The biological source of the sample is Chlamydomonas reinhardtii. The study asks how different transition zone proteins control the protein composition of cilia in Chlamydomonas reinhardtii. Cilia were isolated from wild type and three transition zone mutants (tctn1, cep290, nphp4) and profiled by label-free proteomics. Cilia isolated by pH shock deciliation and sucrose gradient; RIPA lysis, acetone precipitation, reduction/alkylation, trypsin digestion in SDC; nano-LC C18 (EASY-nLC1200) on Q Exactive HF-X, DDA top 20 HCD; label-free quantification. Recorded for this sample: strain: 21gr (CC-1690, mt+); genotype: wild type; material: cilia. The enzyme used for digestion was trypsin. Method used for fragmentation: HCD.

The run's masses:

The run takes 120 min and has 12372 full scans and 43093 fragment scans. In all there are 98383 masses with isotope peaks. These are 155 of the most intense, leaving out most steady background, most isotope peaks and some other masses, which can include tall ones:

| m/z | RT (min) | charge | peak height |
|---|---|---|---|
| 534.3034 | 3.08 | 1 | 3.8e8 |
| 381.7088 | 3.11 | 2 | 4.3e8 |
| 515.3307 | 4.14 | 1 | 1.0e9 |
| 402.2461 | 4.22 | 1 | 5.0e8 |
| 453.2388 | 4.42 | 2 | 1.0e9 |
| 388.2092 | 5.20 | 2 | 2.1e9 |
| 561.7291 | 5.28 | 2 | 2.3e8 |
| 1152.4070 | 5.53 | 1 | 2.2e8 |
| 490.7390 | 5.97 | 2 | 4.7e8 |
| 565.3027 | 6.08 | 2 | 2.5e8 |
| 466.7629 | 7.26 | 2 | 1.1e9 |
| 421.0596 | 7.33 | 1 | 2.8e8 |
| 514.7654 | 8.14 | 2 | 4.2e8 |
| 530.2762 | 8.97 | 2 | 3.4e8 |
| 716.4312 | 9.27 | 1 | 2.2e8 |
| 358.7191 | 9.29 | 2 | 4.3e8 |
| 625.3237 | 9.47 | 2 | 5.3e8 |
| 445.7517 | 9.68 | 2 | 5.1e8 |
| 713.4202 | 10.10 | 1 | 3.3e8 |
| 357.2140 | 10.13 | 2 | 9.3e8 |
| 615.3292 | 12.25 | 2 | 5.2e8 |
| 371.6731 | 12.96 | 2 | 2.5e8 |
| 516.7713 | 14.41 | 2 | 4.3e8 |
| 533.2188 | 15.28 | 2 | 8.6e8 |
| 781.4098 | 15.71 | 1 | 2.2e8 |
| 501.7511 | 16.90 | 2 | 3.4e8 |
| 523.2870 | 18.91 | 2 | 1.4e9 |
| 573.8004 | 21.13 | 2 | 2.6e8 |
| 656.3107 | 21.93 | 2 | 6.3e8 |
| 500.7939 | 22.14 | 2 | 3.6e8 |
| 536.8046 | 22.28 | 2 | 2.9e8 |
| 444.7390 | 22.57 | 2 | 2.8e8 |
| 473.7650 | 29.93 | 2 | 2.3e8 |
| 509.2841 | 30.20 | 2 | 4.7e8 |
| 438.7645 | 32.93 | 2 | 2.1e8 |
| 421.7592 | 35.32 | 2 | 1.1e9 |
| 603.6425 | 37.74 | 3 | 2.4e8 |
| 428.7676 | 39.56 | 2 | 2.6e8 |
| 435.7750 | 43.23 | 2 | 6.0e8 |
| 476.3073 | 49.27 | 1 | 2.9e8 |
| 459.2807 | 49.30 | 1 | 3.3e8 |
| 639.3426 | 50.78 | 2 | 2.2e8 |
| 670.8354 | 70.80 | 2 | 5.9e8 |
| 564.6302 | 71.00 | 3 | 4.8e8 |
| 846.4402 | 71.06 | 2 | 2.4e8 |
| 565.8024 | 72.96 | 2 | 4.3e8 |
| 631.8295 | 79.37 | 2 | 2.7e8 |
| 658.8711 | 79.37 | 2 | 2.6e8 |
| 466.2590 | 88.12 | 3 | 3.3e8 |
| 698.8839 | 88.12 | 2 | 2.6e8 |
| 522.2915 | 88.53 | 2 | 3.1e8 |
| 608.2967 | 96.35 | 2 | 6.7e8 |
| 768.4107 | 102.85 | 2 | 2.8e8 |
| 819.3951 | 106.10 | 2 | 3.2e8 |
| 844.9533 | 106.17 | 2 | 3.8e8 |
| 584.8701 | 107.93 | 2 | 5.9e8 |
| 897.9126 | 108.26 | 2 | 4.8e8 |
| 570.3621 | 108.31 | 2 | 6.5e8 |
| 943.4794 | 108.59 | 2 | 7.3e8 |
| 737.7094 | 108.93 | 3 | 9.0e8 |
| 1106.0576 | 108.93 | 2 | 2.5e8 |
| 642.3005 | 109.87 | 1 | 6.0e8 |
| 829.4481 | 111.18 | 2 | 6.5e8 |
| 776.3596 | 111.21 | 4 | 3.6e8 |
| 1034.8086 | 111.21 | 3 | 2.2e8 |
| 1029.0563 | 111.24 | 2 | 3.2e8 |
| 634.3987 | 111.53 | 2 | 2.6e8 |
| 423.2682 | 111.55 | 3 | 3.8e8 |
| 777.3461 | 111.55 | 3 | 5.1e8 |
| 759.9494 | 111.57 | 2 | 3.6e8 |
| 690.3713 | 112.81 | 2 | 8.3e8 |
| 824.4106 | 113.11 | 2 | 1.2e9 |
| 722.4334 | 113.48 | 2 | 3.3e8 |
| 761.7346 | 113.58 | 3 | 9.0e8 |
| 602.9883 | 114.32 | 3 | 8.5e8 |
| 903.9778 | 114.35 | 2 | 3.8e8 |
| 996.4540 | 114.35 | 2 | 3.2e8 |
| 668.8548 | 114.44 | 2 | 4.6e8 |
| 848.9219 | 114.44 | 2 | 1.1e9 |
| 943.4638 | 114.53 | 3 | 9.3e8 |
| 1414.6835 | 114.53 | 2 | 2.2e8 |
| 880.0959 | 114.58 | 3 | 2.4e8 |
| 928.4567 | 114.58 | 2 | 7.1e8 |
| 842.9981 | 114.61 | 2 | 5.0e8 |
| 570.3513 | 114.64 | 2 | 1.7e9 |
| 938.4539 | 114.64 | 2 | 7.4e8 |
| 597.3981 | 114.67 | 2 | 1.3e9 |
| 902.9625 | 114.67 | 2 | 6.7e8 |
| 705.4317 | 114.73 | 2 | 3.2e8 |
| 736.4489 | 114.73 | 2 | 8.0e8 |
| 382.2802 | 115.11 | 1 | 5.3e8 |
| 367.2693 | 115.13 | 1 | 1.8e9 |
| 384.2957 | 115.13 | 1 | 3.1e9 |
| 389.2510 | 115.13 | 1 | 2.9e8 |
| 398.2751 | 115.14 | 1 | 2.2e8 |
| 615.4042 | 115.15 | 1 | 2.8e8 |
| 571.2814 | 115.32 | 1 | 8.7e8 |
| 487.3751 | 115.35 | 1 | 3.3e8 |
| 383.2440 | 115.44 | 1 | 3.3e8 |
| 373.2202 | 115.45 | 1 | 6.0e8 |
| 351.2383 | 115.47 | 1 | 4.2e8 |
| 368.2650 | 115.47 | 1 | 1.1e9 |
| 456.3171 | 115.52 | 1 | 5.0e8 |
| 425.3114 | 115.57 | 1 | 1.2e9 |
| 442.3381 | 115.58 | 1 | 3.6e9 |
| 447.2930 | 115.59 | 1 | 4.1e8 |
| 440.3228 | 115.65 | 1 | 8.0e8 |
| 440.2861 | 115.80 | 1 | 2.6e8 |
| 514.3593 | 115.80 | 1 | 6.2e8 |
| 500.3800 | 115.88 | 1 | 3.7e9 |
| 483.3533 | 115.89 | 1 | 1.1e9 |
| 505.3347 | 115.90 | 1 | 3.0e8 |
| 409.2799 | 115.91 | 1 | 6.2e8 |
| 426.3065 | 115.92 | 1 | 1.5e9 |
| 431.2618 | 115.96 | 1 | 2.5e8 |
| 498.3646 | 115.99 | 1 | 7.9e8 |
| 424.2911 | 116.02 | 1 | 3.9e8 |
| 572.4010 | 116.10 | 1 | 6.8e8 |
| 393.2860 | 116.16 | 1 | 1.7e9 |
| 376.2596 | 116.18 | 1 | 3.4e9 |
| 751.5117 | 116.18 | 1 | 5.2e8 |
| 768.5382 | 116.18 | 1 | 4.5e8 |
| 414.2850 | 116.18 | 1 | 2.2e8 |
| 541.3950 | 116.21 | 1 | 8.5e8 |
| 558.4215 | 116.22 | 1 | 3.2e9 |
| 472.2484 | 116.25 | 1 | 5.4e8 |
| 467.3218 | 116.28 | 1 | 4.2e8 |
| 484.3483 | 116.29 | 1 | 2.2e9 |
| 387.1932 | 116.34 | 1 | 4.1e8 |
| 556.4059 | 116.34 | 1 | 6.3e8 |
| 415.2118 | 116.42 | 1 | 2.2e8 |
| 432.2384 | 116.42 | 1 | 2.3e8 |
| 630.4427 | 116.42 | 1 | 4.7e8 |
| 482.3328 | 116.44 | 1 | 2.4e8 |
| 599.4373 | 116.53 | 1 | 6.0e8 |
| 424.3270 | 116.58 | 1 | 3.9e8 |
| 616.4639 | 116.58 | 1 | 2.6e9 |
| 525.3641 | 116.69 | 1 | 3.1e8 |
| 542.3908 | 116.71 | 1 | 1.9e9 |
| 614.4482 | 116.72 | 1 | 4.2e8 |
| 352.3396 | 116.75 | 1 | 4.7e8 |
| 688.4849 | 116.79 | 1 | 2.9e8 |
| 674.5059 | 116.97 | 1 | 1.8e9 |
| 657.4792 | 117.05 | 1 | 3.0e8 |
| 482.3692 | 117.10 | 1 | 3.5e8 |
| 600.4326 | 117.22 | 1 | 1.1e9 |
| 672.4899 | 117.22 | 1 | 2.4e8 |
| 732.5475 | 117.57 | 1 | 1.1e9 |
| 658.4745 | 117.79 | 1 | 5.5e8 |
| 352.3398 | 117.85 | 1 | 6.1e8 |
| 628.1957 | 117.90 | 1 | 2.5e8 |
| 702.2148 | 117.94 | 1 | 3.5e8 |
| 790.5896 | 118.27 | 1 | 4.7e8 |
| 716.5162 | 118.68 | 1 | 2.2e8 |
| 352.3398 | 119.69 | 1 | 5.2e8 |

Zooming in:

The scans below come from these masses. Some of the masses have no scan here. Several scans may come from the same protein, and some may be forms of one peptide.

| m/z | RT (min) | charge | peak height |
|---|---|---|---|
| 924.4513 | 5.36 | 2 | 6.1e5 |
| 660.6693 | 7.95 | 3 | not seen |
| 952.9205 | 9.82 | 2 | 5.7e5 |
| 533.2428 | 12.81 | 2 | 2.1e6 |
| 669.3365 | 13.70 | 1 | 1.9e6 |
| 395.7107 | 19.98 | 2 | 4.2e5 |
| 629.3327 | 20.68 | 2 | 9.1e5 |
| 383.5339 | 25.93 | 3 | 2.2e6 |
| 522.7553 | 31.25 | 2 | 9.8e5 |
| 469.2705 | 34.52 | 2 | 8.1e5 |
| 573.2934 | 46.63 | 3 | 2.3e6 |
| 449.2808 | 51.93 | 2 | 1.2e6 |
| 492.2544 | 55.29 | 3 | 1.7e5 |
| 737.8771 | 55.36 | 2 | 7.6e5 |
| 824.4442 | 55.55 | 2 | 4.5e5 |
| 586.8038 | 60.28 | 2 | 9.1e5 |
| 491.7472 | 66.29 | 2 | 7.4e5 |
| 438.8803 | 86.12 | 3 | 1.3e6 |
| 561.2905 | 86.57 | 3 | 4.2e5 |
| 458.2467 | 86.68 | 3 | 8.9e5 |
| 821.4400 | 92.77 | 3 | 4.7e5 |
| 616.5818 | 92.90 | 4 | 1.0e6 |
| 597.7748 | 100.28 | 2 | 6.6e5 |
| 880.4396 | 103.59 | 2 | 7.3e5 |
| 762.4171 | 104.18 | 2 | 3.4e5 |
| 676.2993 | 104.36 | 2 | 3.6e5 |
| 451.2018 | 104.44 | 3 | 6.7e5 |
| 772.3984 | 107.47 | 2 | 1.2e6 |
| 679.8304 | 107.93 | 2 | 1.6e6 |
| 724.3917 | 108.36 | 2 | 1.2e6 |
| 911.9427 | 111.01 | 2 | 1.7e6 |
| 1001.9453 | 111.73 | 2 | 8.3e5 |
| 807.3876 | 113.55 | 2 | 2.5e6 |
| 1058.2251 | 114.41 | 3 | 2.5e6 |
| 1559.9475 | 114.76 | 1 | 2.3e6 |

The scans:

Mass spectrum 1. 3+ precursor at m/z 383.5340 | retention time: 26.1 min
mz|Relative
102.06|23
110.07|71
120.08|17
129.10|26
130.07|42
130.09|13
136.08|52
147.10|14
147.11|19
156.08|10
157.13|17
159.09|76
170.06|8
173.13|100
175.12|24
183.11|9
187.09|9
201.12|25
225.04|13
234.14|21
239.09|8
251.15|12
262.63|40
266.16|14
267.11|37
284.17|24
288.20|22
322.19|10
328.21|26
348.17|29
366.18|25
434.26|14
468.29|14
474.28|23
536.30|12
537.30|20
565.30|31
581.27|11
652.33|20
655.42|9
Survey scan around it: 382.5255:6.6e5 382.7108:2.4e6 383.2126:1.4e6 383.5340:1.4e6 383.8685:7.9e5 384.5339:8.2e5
Candidates:
#1 HEVWEALHK - very high
Source protein: EML-like second beta-propeller domain-containing protein (CHLRE_06g303400v5, A0A2K3DR49)
Annotation:
mz,ion
102.06,imm. E
110.07,imm. H
129.10,y1-H2O
130.09,y1-NH3
147.11,y1
159.09,imm. W
266.16,y2-H2O
267.11,b2
284.17,y2
322.19,internal-ALH
348.17,b3-H2O
366.18,b3
468.29,y4

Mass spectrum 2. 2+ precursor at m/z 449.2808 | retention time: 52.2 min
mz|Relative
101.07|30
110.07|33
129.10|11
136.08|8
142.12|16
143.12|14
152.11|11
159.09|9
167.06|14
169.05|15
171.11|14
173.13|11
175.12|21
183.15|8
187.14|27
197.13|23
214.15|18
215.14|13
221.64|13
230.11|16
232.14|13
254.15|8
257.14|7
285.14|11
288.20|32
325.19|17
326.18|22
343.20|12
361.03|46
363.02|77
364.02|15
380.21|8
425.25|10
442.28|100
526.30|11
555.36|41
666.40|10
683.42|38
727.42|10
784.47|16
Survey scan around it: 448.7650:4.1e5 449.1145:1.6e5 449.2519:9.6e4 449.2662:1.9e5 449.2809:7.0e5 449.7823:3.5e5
Candidates:
#1 LTQLPLGR - very high
Source protein: EML-like second beta-propeller domain-containing protein (CHLRE_06g303400v5, A0A2K3DR49)
Annotation:
mz,ion
101.07,imm. Q
143.12,internal-LG-CO
171.11,internal-LG
175.12,y1
187.14,a2
197.13,b2-H2O
215.14,b2
221.64,y4++
230.11,internal-TQ
232.14,y2
325.19,b3-H2O
343.20,b3
425.25,y4-NH3
442.28,y4
555.36,y5
666.40,y6-NH3
683.42,y6
784.47,y7

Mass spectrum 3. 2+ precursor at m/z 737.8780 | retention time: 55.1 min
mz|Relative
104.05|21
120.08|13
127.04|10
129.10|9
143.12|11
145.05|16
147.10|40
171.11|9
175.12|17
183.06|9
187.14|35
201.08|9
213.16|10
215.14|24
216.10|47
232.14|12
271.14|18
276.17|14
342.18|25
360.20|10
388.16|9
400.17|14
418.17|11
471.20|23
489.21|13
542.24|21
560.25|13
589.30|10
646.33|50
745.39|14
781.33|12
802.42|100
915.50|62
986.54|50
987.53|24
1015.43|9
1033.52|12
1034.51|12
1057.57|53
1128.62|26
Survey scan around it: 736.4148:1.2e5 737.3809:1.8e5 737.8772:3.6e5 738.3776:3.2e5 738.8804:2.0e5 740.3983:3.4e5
Candidates:
#1 TGGMAAALGVGQTQGR - very high
Source protein: EML-like second beta-propeller domain-containing protein (CHLRE_06g303400v5, A0A2K3DR49)
Annotation:
mz,ion
104.05,imm. M
143.12,internal-LG-CO
171.11,internal-LG
175.12,y1
216.10,b3
232.14,y2
342.18,internal-GVGQ
360.20,y3
400.17,b5-H2O
418.17,b5
471.20,b6-H2O
489.21,b6
542.24,b7-H2O
560.25,b7
589.30,y5
646.33,y6
745.39,y7
802.42,y8
915.50,y9
986.54,y10
1057.57,y11

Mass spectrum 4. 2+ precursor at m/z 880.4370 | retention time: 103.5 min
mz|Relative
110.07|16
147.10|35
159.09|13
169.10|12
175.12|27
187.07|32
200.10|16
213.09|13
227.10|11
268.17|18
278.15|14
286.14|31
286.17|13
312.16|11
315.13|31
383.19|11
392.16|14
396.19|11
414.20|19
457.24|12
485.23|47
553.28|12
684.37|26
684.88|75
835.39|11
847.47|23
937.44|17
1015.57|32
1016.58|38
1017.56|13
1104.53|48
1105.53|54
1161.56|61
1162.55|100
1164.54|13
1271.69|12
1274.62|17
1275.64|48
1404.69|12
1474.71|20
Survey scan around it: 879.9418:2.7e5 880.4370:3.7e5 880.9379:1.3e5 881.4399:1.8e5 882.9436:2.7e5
Candidates:
#1 DAVAGALGPATMQQAAMR at M+1 - high
Source protein: EML-like second beta-propeller domain-containing protein (CHLRE_06g303400v5, A0A2K3DR49)
Annotation:
mz,ion
175.12,y1
187.07,b2
200.10,internal-AGA
268.17,internal-LGP
286.14,b3
396.19,b5-H2O
414.20,b5
457.24,a6
485.23,b6
835.39,y7
1104.53,y10
1105.53,y10 isotope
1161.56,y11
1274.62,y12

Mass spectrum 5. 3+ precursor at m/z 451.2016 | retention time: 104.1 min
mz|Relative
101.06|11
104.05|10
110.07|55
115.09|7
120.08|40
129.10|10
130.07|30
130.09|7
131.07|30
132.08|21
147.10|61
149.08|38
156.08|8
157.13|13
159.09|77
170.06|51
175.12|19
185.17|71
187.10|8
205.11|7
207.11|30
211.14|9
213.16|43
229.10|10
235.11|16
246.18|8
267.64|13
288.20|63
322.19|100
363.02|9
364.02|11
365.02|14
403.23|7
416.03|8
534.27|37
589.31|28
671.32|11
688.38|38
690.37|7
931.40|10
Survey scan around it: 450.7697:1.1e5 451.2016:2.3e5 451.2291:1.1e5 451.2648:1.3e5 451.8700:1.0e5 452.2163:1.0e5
Candidates:
#1 WSFMEHPDFR - very high
Source protein: EML-like second beta-propeller domain-containing protein (CHLRE_06g303400v5, A0A2K3DR49)
Annotation:
mz,ion
104.05,imm. M
110.07,imm. H
120.08,imm. F
159.09,imm. W
175.12,y1
267.64,y4++
322.19,y2
534.27,y4
671.32,y5
931.40,y7

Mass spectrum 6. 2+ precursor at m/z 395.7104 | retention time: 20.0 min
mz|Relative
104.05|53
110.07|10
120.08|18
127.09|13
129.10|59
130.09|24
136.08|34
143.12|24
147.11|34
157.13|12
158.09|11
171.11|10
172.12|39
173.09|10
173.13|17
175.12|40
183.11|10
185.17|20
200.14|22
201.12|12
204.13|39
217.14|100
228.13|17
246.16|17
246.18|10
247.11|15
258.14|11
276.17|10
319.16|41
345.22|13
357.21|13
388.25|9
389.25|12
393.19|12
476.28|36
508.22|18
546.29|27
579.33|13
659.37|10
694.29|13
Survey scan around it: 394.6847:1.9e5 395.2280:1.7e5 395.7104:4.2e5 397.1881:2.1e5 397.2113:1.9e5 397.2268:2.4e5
Candidates:
#1 MINIDGK - very high
Source protein: GTP-binding protein YPTC4 (YPTC4, Q39570)
Annotation:
mz,ion
104.05,imm. M
129.10,y1-H2O
130.09,y1-NH3
147.11,y1
204.13,y2
217.14,a2
319.16,y3
546.29,y5
659.37,y6

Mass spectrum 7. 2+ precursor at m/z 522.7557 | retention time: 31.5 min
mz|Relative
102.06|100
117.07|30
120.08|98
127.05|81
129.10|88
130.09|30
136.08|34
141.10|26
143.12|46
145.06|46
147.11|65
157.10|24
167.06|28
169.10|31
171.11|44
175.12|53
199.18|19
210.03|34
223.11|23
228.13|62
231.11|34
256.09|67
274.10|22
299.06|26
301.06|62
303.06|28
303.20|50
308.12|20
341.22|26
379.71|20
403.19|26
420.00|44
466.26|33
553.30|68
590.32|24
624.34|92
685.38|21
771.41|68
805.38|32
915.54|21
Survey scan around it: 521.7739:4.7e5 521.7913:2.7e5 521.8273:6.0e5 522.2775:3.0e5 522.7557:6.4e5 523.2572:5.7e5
Candidates:
#1 GSEFASYGVK - very high
Source protein: EML-like second beta-propeller domain-containing protein (CHLRE_06g303400v5, A0A2K3DR49)
Annotation:
mz,ion
102.06,imm. E
117.07,a2
120.08,imm. F
127.05,b2-H2O
129.10,y1-H2O
130.09,y1-NH3
136.08,imm. Y
145.06,b2
147.11,y1
157.10,internal-GV
256.09,b3-H2O
274.10,b3
303.20,y3
308.12,internal-SYG
466.26,y4
553.30,y5
624.34,y6
771.41,y7

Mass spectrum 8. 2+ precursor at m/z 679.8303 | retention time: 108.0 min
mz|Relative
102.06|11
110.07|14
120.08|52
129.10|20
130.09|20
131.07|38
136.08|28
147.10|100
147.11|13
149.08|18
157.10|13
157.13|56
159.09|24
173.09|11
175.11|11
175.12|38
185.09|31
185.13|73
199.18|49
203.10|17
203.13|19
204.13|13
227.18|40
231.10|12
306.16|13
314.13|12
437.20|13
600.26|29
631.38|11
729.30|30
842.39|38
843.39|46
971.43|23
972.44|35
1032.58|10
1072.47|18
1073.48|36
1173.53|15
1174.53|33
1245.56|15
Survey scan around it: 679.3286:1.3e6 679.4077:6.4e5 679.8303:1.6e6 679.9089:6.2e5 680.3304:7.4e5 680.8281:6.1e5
Candidates:
#1 LATTELEYMMR at M+1 - very high
Source protein: EML-like second beta-propeller domain-containing protein (CHLRE_06g303400v5, A0A2K3DR49)
Annotation:
mz,ion
102.06,imm. E
136.08,imm. Y
157.13,a2
175.12,y1
185.13,b2
306.16,y2
437.20,y3
600.26,y4
729.30,y5
842.39,y6
843.39,y6 isotope
971.43,y7
972.44,y7 isotope
1072.47,y8
1073.48,y8 isotope
1173.53,y9
1174.53,y9 isotope

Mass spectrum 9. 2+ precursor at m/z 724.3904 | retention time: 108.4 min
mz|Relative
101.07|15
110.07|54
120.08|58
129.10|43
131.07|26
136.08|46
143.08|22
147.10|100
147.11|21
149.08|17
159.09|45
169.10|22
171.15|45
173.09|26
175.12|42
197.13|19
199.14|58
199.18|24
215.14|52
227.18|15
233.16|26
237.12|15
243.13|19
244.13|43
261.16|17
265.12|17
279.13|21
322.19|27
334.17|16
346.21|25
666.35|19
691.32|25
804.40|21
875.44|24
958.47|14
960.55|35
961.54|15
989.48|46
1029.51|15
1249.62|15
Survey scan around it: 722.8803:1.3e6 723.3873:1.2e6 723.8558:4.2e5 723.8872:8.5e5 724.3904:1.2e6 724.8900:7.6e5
Candidates:
#1 VVFINALC[+57.0215]STPAR - very high
Source protein: EML-like second beta-propeller domain-containing protein (CHLRE_06g303400v5, A0A2K3DR49)
Annotation:
mz,ion
120.08,imm. F
171.15,a2
175.12,y1
199.14,b2
346.21,b3
666.35,y12-NH3++
691.32,y6
804.40,y7
875.44,y8
989.48,y9
1249.62,y11

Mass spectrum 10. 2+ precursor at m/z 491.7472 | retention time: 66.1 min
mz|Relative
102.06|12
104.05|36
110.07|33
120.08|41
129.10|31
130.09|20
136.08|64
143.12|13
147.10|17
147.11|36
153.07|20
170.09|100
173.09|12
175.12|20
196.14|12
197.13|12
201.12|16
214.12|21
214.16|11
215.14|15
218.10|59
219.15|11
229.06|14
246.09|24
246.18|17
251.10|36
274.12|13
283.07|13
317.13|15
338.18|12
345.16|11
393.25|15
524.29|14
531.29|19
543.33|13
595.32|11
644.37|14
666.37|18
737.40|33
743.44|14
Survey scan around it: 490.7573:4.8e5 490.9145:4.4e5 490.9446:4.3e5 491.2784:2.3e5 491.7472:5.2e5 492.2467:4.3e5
Candidates:
#1 NMAAAMFVK - very high
Source protein: EML-like second beta-propeller domain-containing protein (CHLRE_06g303400v5, A0A2K3DR49)
Annotation:
mz,ion
104.05,imm. M
120.08,imm. F
129.10,y1-H2O
130.09,y1-NH3
147.11,y1
214.12,internal-AAA
218.10,a2
229.06,b2-NH3
246.09,b2
246.18,y2
274.12,internal-MAA
317.13,b3
345.16,internal-MAAA
393.25,y3
524.29,y4
595.32,y5
666.37,y6
737.40,y7

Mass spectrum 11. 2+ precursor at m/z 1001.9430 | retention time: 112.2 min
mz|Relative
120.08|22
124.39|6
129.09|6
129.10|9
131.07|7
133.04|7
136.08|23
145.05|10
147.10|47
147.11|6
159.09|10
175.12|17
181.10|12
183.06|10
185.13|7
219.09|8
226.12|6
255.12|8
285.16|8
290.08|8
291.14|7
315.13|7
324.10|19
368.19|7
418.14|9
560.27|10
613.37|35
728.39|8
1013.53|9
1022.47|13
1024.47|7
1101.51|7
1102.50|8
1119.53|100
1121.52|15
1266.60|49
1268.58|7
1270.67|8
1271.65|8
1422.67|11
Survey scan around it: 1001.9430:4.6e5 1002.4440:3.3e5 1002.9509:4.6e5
Candidates:
#1 YC[+57.0215]EQGVFPPGEFSAAMGR - high
Source protein: EML-like second beta-propeller domain-containing protein (CHLRE_06g303400v5, A0A2K3DR49)
Annotation:
mz,ion
120.08,imm. F
133.04,imm. C(cam)
136.08,imm. Y
175.12,y1
285.16,internal-QGV
290.08,internal-C[+57.0215]E
315.13,internal-EQG
324.10,b2
418.14,internal-C[+57.0215]EQ
560.27,y11++
1022.47,y10
1101.51,y11-H2O
1102.50,y11-NH3
1119.53,y11
1266.60,y12

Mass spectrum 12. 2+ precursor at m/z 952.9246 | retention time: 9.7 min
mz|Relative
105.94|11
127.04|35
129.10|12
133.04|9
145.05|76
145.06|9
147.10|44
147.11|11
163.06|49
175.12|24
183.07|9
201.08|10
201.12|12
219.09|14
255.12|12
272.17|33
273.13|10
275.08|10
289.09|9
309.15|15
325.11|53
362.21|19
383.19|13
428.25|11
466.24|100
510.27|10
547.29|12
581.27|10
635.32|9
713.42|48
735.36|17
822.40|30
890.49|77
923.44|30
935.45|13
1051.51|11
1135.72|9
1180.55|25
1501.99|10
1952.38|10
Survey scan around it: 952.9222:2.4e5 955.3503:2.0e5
Candidates:
#1 LSSNC[+57.0215]YEQTSTSGQSQK - very high
Source protein: Guanylate cyclase domain-containing protein (CHLRE_01g030500v5, A0A2K3E6N8)
Annotation:
mz,ion
129.10,y1-H2O
133.04,imm. C(cam)
147.11,y1
201.12,b2
362.21,y3
547.29,y5
735.36,y7
822.40,y8
923.44,y9
1051.51,y10
1180.55,y11

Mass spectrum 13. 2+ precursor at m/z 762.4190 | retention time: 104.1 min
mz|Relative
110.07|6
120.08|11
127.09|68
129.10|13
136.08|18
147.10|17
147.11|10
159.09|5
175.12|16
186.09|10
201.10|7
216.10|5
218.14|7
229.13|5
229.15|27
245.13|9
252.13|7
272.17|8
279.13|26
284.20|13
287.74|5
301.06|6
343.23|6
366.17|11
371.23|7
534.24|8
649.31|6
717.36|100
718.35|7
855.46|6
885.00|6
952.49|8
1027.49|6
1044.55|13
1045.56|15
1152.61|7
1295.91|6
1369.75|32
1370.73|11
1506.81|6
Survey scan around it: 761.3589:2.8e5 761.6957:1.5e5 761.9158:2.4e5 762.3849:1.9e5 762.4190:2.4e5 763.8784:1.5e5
Candidates: none found

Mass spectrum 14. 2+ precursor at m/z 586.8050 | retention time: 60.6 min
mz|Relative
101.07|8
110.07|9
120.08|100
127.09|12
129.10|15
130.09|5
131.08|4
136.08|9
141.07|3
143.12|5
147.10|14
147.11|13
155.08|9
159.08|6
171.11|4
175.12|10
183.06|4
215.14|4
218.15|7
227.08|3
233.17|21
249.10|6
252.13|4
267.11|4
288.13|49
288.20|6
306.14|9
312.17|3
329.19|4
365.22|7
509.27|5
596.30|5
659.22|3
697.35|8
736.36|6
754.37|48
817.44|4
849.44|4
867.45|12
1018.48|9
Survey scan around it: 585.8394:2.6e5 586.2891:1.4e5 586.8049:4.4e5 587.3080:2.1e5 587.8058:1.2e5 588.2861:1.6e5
Candidates:
#1 GTFIGTSGSFAK - very high
Source protein: EML-like second beta-propeller domain-containing protein (CHLRE_06g303400v5, A0A2K3DR49)
Annotation:
mz,ion
120.08,imm. F
129.10,y1-H2O
130.09,y1-NH3
131.08,a2
141.07,b2-H2O
143.12,internal-IG-CO
147.11,y1
159.08,b2
171.11,internal-IG
218.15,y2
288.13,b3-H2O
306.14,b3
365.22,y3
509.27,y5
596.30,y6
697.35,y7
736.36,y8-H2O
754.37,y8
849.44,y9-H2O
867.45,y9

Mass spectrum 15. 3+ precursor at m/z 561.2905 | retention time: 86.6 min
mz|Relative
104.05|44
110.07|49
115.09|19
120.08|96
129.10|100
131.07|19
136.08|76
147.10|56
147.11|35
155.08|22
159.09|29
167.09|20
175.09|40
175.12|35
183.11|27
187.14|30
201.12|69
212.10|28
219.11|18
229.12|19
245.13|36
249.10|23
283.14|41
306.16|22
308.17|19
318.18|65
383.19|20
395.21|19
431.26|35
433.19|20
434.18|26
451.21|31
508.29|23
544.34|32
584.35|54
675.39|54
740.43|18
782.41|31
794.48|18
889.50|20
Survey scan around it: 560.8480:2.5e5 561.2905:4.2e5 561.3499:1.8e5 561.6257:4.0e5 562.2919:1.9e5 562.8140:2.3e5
Candidates:
#1 QHANPNMTIMLIGNK - very high
Source protein: GTP-binding protein YPTC4 (YPTC4, Q39570)
Annotation:
mz,ion
104.05,imm. M
110.07,imm. H
129.10,y1-H2O
147.11,y1
249.10,b2-NH3
318.18,y3
431.26,y4
433.19,b4-H2O
434.18,b4-NH3
451.21,b4
544.34,y5
675.39,y6
889.50,y8

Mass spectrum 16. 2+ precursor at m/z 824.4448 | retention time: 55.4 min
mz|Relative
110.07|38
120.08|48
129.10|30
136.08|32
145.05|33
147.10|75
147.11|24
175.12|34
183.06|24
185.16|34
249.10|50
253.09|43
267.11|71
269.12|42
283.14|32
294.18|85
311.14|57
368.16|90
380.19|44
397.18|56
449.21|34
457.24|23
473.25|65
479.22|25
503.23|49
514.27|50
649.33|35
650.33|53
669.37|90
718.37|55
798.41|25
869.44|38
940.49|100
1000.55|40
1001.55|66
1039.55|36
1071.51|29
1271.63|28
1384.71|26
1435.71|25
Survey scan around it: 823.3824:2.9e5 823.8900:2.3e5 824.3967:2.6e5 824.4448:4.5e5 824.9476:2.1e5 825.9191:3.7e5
Candidates:
#1 LVPGNQVAAEPVPSNR - very high
Source protein: Guanylate cyclase domain-containing protein (CHLRE_01g030500v5, A0A2K3E6N8)
Annotation:
mz,ion
175.12,y1
185.16,a2
269.12,internal-PGN
294.18,internal-PVP
397.18,internal-PGNQ
473.25,y4
669.37,y6
718.37,y14++
798.41,y7
869.44,y8
940.49,y9
1039.55,y10
1435.71,y14

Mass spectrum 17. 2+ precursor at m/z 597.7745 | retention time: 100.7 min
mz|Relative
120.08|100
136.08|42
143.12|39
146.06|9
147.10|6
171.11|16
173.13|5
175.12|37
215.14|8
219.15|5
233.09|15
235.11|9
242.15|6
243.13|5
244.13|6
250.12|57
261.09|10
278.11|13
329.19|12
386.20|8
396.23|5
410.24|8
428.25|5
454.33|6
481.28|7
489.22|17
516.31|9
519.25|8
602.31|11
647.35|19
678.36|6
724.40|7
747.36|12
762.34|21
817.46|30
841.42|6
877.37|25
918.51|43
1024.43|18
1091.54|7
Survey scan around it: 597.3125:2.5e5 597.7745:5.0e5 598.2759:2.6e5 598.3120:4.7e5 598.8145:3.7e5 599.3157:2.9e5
Candidates:
#1 GLFDC[+57.0215]IC[+57.0215]GPR - very high
Source protein: Guanylate cyclase domain-containing protein (CHLRE_01g030500v5, A0A2K3E6N8)
Annotation:
mz,ion
120.08,imm. F
143.12,a2
171.11,b2
175.12,y1
329.19,y3
489.22,y4
602.31,y5
762.34,y6
877.37,y7
1024.43,y8
Further peaks fit a co-eluting peptide: NYTGIMLIDR (2+), giving b2 278.11, y4 516.31, y5 647.35, y7 817.46, y8 918.51

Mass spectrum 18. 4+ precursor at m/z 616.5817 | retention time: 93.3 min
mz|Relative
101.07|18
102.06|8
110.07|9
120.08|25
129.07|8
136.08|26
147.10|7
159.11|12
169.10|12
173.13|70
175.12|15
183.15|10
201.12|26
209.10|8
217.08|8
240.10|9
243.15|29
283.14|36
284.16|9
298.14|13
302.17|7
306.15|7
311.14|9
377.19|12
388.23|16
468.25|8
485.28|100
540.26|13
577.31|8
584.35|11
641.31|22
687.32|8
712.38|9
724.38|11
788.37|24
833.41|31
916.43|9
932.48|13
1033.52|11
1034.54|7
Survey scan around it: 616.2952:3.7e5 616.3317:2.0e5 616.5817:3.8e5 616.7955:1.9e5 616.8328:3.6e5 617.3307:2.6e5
Candidates:
#1 YFPAHAPGKPIALNDGTQVPGGVR at M+1 - high
Source protein: EML-like second beta-propeller domain-containing protein (CHLRE_06g303400v5, A0A2K3DR49)
Annotation:
mz,ion
101.07,imm. Q
110.07,imm. H
120.08,imm. F
136.08,imm. Y
169.10,internal-PA
175.12,y1
209.10,internal-AH
243.15,y5++
283.14,a2
306.15,internal-PAH
311.14,b2
377.19,internal-PAHA
388.23,y4
468.25,y5-NH3
485.28,y5
584.35,y6
687.32,b6

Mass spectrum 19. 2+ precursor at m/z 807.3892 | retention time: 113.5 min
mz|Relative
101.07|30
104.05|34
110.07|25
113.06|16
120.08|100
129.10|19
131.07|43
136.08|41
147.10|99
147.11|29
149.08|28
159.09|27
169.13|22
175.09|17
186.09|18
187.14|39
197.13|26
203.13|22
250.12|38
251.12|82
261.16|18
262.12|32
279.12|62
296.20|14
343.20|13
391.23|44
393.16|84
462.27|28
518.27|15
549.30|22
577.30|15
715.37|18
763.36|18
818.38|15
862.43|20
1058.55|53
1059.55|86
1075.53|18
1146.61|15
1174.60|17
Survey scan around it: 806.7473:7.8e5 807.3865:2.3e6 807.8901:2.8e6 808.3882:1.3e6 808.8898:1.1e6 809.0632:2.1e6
Candidates:
#1 MFNYPVVADDAPFK - very high
Source protein: EML-like second beta-propeller domain-containing protein (CHLRE_06g303400v5, A0A2K3DR49)
Annotation:
mz,ion
104.05,imm. M
120.08,imm. F
129.10,y1-H2O
136.08,imm. Y
147.11,y1
169.13,internal-PV-CO
197.13,internal-PV
251.12,a2
262.12,internal-FN
279.12,b2
296.20,internal-PVV
391.23,y3
393.16,b3
462.27,y4
577.30,y5
763.36,y7
862.43,y8
1058.55,y10

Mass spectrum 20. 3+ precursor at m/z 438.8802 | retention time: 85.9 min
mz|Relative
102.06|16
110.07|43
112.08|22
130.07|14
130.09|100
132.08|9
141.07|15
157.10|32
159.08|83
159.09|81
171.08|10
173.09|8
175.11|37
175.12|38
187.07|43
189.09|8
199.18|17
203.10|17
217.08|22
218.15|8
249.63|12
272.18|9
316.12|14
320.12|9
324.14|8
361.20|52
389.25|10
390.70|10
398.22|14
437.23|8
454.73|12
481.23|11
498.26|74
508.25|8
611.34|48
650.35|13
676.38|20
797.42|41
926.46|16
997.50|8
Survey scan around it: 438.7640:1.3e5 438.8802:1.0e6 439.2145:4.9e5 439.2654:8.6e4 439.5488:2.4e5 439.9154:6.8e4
Candidates:
#1 DAEWHTWTLR - very high
Source protein: EML-like second beta-propeller domain-containing protein (CHLRE_06g303400v5, A0A2K3DR49)
Annotation:
mz,ion
102.06,imm. E
110.07,imm. H
159.08,a2
159.09,imm. W
175.12,y1
187.07,b2
316.12,b3
389.25,y3
398.22,y6-H2O++
676.38,y5

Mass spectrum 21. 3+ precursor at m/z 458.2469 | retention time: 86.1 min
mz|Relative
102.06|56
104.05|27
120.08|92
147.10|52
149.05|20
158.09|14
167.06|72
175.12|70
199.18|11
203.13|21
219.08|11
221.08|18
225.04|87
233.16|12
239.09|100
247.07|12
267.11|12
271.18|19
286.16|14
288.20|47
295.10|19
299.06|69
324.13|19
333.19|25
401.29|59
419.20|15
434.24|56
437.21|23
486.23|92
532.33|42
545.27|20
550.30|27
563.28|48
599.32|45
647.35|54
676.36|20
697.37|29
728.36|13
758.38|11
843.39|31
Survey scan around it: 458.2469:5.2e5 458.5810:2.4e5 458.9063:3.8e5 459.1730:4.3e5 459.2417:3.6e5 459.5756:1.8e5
Candidates:
#1 EHGLIFLETSAR - very high
Source protein: GTP-binding protein YPTC4 (YPTC4, Q39570)
Annotation:
mz,ion
102.06,a1
120.08,imm. F
158.09,y1-NH3
175.12,y1
267.11,b2
324.13,b3
333.19,y3
419.20,b4-H2O
434.24,y4
437.21,b4
545.27,y5-H2O
550.30,b5
563.28,y5
676.36,y6
697.37,b6
Further peaks fit a co-eluting peptide: AREELEDMILR (3+), giving y2 288.20, y3 401.29, b4 486.23, y4 532.33, b5 599.32, y5 647.35, b6 728.36, b7 843.39

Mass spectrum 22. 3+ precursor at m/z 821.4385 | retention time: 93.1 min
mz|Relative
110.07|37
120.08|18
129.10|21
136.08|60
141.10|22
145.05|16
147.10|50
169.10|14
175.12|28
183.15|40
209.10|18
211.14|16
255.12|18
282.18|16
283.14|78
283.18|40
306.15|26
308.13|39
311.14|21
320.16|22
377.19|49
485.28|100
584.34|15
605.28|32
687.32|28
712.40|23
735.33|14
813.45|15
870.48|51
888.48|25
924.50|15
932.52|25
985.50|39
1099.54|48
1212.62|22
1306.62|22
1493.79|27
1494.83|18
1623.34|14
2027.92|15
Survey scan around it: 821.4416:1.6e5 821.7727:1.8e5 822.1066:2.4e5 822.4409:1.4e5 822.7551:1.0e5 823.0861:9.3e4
Candidates:
#1 YFPAHAPGKPIALNDGTQVPGGVR - very high
Source protein: EML-like second beta-propeller domain-containing protein (CHLRE_06g303400v5, A0A2K3DR49)
Annotation:
mz,ion
110.07,imm. H
120.08,imm. F
136.08,imm. Y
141.10,internal-PA-CO
169.10,internal-PA
175.12,y1
183.15,internal-PI-CO
209.10,internal-AH
211.14,internal-PI
282.18,internal-PIA
283.14,a2
283.18,internal-PGK
306.15,internal-PAH
311.14,b2
377.19,internal-PAHA
485.28,y5
584.34,y6
687.32,b6
712.40,y7
813.45,y8
870.48,y9
888.48,y18++
985.50,y10
1099.54,y11
1212.62,y12
1493.79,y15

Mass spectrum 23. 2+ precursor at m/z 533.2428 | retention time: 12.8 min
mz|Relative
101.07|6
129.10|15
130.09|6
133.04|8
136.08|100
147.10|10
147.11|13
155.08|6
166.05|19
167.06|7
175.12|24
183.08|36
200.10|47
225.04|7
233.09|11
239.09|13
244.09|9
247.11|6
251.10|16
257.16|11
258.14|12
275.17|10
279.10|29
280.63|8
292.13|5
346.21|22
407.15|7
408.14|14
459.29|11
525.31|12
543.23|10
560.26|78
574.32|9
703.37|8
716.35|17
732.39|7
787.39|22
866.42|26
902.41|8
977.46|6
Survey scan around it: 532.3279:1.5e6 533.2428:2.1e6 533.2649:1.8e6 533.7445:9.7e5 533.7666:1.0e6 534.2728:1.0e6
Candidates:
#1 YDAGVPC[+57.0215]QR - very high
Source protein: EML-like second beta-propeller domain-containing protein (CHLRE_06g303400v5, A0A2K3DR49)
Annotation:
mz,ion
101.07,imm. Q
133.04,imm. C(cam)
136.08,imm. Y
175.12,y1
244.09,internal-DAG
251.10,a2
279.10,b2
280.63,y4++
407.15,b4
543.23,y4-NH3
560.26,y4
716.35,y6
787.39,y7
902.41,y8
Further peaks fit a co-eluting peptide: AQYEDIAQK (2+), giving y1 147.11, b2 200.10, y2 275.17, y3 346.21, y4 459.29, y5 574.32, y6 703.37, y7 866.42

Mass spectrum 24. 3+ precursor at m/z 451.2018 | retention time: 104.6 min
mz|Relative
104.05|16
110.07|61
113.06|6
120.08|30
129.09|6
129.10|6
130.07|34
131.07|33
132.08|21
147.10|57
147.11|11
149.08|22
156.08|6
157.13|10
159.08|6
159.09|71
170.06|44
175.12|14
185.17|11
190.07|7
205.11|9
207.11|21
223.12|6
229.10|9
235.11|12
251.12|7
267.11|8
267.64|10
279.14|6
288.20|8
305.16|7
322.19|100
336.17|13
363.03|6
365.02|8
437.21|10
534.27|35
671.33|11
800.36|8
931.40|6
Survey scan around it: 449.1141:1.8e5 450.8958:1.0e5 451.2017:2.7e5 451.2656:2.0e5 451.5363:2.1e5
Same precursor as scan 5. Recurring here: scan 5's y1, y2, y4, y4++, y5 and y7.
Candidates:
#1 WSFMEHPDFR - very high
Source protein: EML-like second beta-propeller domain-containing protein (CHLRE_06g303400v5, A0A2K3DR49)
Annotation:
mz,ion
104.05,imm. M
110.07,imm. H
120.08,imm. F
159.09,imm. W
175.12,y1
207.11,internal-SF-CO
235.11,internal-SF
267.11,internal-EH
267.64,y4++
305.16,y2-NH3
322.19,y2
336.17,y5++
437.21,y3
534.27,y4
671.33,y5
800.36,y6
931.40,y7

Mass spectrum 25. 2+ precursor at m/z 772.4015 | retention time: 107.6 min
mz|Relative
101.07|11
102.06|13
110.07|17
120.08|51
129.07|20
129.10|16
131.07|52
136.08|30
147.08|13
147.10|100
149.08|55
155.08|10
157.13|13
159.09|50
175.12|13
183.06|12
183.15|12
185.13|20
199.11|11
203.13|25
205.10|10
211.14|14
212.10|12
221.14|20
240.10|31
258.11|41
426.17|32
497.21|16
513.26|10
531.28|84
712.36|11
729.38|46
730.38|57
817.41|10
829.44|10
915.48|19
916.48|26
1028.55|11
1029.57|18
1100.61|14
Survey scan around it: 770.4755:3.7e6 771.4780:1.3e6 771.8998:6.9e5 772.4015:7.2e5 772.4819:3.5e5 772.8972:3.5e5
Candidates:
#1 EQWALSVPTPGTEK at M+1 - high
Source protein: EML-like second beta-propeller domain-containing protein (CHLRE_06g303400v5, A0A2K3DR49)
Annotation:
mz,ion
101.07,imm. Q
102.06,a1
129.10,y1-H2O
159.09,imm. W
240.10,b2-H2O
258.11,b2
426.17,b3-H2O
497.21,b4-H2O
513.26,y5-H2O
531.28,y5
712.36,y7-NH3
729.38,y7
730.38,y7 isotope
915.48,y9
916.48,y9 isotope
1028.55,y10

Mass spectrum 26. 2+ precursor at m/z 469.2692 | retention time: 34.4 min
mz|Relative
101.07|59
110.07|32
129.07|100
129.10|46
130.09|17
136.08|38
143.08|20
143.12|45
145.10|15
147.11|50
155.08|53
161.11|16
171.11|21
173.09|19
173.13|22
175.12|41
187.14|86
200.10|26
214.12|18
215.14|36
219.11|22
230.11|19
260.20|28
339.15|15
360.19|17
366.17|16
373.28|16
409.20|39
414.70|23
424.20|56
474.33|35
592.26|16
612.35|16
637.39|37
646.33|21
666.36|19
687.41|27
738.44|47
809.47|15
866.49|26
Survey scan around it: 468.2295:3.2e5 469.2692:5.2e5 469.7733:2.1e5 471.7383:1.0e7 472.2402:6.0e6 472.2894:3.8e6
Candidates:
#1 AGATYTLIK - high
Source protein: EML-like second beta-propeller domain-containing protein (CHLRE_06g303400v5, A0A2K3DR49)
Annotation:
mz,ion
101.07,a2
129.07,b2
129.10,y1-H2O
130.09,y1-NH3
136.08,imm. Y
147.11,y1
200.10,b3
230.11,internal-GAT
260.20,y2
366.17,internal-TYT
373.28,y3
474.33,y4
637.39,y5
738.44,y6
809.47,y7
866.49,y8

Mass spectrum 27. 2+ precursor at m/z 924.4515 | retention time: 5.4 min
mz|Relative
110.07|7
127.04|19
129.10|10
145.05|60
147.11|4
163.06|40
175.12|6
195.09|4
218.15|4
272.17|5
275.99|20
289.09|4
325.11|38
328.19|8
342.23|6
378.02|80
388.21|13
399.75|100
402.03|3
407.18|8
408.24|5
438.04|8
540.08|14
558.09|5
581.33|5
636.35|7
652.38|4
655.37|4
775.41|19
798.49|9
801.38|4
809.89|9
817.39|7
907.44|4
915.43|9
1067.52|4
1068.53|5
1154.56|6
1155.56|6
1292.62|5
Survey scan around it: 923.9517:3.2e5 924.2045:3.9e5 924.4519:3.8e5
Candidates:
#1 ASAPTQHSHLTNQGQNR at M+1 - low
Source protein: Guanylate cyclase domain-containing protein (CHLRE_01g030500v5, A0A2K3E6N8), if the peptide is right
Annotation:
mz,ion
110.07,imm. H
175.12,y1
817.39,y7
915.43,precursor-NH3++
1067.52,y9
1068.53,y9 isotope
1154.56,y10
1155.56,y10 isotope

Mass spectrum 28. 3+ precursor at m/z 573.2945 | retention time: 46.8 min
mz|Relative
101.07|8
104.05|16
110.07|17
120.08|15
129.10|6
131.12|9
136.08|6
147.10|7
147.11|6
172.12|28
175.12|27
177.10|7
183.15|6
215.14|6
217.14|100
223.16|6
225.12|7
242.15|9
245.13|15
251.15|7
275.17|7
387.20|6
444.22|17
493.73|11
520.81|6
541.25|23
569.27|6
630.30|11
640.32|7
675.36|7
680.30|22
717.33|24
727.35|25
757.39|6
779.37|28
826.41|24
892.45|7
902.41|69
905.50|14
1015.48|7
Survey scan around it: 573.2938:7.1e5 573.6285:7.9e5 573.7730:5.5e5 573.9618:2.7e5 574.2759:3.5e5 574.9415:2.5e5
Candidates:
#1 HLADDQVIVSVGGHDR - very high
Source protein: EML-like second beta-propeller domain-containing protein (CHLRE_06g303400v5, A0A2K3DR49)
Annotation:
mz,ion
101.07,imm. Q
110.07,imm. H
175.12,y1
223.16,a2
251.15,b2
541.25,y5
640.32,y6
680.30,b6
727.35,y7
779.37,b7
826.41,y8
892.45,b8
Further peaks fit a co-eluting peptide: MIGQSWGPDR (2+), giving b2 245.13, y3 387.20, y4 444.22, y5 630.30, y6 717.33, y8 902.41

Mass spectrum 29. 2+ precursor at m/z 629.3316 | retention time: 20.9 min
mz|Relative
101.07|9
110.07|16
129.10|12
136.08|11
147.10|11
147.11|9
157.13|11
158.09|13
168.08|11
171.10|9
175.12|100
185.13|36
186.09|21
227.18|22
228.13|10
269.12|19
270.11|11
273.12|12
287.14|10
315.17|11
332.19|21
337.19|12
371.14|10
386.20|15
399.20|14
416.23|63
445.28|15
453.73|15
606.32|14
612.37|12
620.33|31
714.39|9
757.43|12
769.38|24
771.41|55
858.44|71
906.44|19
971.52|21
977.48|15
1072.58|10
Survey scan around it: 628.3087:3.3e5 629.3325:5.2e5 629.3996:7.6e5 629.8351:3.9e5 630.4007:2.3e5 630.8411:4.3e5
Candidates:
#1 QGTLSGGLQPGSR - very high
Source protein: Guanylate cyclase domain-containing protein (CHLRE_01g030500v5, A0A2K3E6N8)
Annotation:
mz,ion
101.07,a1
158.09,a2
168.08,b2-H2O
175.12,y1
186.09,b2
228.13,internal-GGL
269.12,b3-H2O
270.11,b3-NH3
287.14,b3
315.17,internal-LSGG
386.20,y8++
399.20,y4-NH3
416.23,y4
620.33,precursor-H2O++
714.39,y7
771.41,y8
858.44,y9
971.52,y10
1072.58,y11

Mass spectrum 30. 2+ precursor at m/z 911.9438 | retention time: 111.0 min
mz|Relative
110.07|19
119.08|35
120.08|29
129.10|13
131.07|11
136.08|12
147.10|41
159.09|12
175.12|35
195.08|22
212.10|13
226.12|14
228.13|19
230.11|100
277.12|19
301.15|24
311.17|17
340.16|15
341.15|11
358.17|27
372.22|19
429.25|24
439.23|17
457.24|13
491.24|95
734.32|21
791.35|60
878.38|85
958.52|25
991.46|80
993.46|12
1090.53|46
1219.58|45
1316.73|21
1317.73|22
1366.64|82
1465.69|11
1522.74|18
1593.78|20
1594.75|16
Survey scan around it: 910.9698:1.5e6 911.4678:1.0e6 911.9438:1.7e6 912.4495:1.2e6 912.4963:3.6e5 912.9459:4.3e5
Candidates:
#1 TQAGVFEVLSGGADGC[+57.0215]VR - very high
Source protein: EML-like second beta-propeller domain-containing protein (CHLRE_06g303400v5, A0A2K3DR49)
Annotation:
mz,ion
120.08,imm. F
175.12,y1
212.10,b2-H2O
228.13,internal-AGV
230.11,b2
277.12,internal-FE
301.15,b3
340.16,b4-H2O
341.15,b4-NH3
358.17,b4
429.25,a5
439.23,b5-H2O
457.24,b5
491.24,y4
734.32,y7
791.35,y8
878.38,y9
991.46,y10
1090.53,y11
1219.58,y12
1366.64,y13
1522.74,y15
1593.78,y16

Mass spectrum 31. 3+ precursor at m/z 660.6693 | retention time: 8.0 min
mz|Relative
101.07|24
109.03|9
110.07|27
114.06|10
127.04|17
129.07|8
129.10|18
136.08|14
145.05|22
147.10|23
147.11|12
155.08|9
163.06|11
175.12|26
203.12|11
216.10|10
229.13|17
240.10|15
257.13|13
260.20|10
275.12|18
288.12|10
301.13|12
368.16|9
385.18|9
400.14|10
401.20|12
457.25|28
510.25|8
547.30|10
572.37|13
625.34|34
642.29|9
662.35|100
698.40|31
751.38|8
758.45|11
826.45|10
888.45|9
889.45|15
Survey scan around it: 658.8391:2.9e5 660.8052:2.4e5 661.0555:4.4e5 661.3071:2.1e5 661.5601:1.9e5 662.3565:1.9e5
Candidates:
#1 QQQQQQQQQQPAAAAAAR at M+1 - high
Source protein: Uncharacterized protein (CHLRE_07g322850v5, A0A2K3DJ56)
Annotation:
mz,ion
101.07,a1
175.12,y1
229.13,a2
240.10,b2-NH3
257.13,b2
368.16,b3-NH3
385.18,b3
698.40,y8
826.45,y9

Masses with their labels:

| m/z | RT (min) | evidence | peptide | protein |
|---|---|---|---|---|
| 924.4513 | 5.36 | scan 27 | ASAPTQHSHLTNQGQNR at M+1 (uncertain) | Guanylate cyclase domain-containing protein (A0A2K3E6N8), if the peptide is right |
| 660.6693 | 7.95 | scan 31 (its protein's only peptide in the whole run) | QQQQQQQQQQPAAAAAAR at M+1 | Uncharacterized protein (A0A2K3DJ56) (rests on one peptide) |
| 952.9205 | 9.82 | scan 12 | LSSNC[+57.0215]YEQTSTSGQSQK | Guanylate cyclase domain-containing protein (A0A2K3E6N8) |
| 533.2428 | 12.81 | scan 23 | YDAGVPC[+57.0215]QR | EML-like second beta-propeller domain-containing protein (A0A2K3DR49) |
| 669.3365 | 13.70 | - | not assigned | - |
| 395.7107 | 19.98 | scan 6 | MINIDGK | YPTC4 |
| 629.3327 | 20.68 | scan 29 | QGTLSGGLQPGSR | Guanylate cyclase domain-containing protein (A0A2K3E6N8) |
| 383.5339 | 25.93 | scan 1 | HEVWEALHK | EML-like second beta-propeller domain-containing protein (A0A2K3DR49) |
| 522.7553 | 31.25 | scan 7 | GSEFASYGVK | EML-like second beta-propeller domain-containing protein (A0A2K3DR49) |
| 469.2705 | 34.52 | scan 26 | AGATYTLIK | EML-like second beta-propeller domain-containing protein (A0A2K3DR49) |
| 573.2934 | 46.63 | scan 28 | HLADDQVIVSVGGHDR | EML-like second beta-propeller domain-containing protein (A0A2K3DR49) |
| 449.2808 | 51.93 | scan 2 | LTQLPLGR | EML-like second beta-propeller domain-containing protein (A0A2K3DR49) |
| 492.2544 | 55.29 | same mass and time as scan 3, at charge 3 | TGGMAAALGVGQTQGR | EML-like second beta-propeller domain-containing protein (A0A2K3DR49) |
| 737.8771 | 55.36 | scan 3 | TGGMAAALGVGQTQGR | EML-like second beta-propeller domain-containing protein (A0A2K3DR49) |
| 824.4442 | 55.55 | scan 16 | LVPGNQVAAEPVPSNR | Guanylate cyclase domain-containing protein (A0A2K3E6N8) |
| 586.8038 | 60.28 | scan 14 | GTFIGTSGSFAK | EML-like second beta-propeller domain-containing protein (A0A2K3DR49) |
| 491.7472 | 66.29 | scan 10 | NMAAAMFVK | EML-like second beta-propeller domain-containing protein (A0A2K3DR49) |
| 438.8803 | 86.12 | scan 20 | DAEWHTWTLR | EML-like second beta-propeller domain-containing protein (A0A2K3DR49) |
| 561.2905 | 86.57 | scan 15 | QHANPNMTIMLIGNK | YPTC4 |
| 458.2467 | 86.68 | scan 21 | EHGLIFLETSAR | YPTC4 |
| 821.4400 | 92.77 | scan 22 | YFPAHAPGKPIALNDGTQVPGGVR | EML-like second beta-propeller domain-containing protein (A0A2K3DR49) |
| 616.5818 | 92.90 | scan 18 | YFPAHAPGKPIALNDGTQVPGGVR at M+1 | EML-like second beta-propeller domain-containing protein (A0A2K3DR49) |
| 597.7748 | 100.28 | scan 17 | GLFDC[+57.0215]IC[+57.0215]GPR | Guanylate cyclase domain-containing protein (A0A2K3E6N8) |
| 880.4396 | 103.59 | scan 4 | DAVAGALGPATMQQAAMR at M+1 | EML-like second beta-propeller domain-containing protein (A0A2K3DR49) |
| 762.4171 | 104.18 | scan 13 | not assigned | - |
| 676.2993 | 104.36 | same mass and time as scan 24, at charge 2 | WSFMEHPDFR | EML-like second beta-propeller domain-containing protein (A0A2K3DR49) |
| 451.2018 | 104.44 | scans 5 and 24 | WSFMEHPDFR | EML-like second beta-propeller domain-containing protein (A0A2K3DR49) |
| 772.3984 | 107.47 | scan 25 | EQWALSVPTPGTEK at M+1 | EML-like second beta-propeller domain-containing protein (A0A2K3DR49) |
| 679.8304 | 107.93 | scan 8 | LATTELEYMMR at M+1 | EML-like second beta-propeller domain-containing protein (A0A2K3DR49) |
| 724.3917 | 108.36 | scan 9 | VVFINALC[+57.0215]STPAR | EML-like second beta-propeller domain-containing protein (A0A2K3DR49) |
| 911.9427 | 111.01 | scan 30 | TQAGVFEVLSGGADGC[+57.0215]VR | EML-like second beta-propeller domain-containing protein (A0A2K3DR49) |
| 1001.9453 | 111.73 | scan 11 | YC[+57.0215]EQGVFPPGEFSAAMGR | EML-like second beta-propeller domain-containing protein (A0A2K3DR49) |
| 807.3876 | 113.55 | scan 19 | MFNYPVVADDAPFK | EML-like second beta-propeller domain-containing protein (A0A2K3DR49) |
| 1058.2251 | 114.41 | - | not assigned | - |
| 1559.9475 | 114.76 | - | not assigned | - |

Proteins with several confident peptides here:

- Scans 1, 2, 3, 4, 5, 7, 8, 9, 10, 11, 14, 18, 19, 20, 22, 23, 24, 25, 26, 28 and 30: 19 peptides of EML-like second beta-propeller domain-containing protein (CHLRE_06g303400v5, A0A2K3DR49). These scans cover residues 65-80, 165-182, 292-302, 391-399, 411-423, 460-477, 568-576, 803-816, 822-831, 898-907, 918-929, 975-1007, 1014-1031, 1053-1060, 1317-1326, 1400-1413, 1427-1442 and 1496-1504 of its 1749 residues.
- Scans 6, 15 and 21: 3 peptides of GTP-binding protein YPTC4 (YPTC4, Q39570). These scans cover residues 47-53, 106-120 and 140-151 of its 213 residues.
- Scans 12, 16, 17 and 29: 4 peptides of Guanylate cyclase domain-containing protein (CHLRE_01g030500v5, A0A2K3E6N8). These scans cover residues 2-11, 114-130, 148-163 and 1154-1166 of its 1265 residues. Scan 27 may belong here too.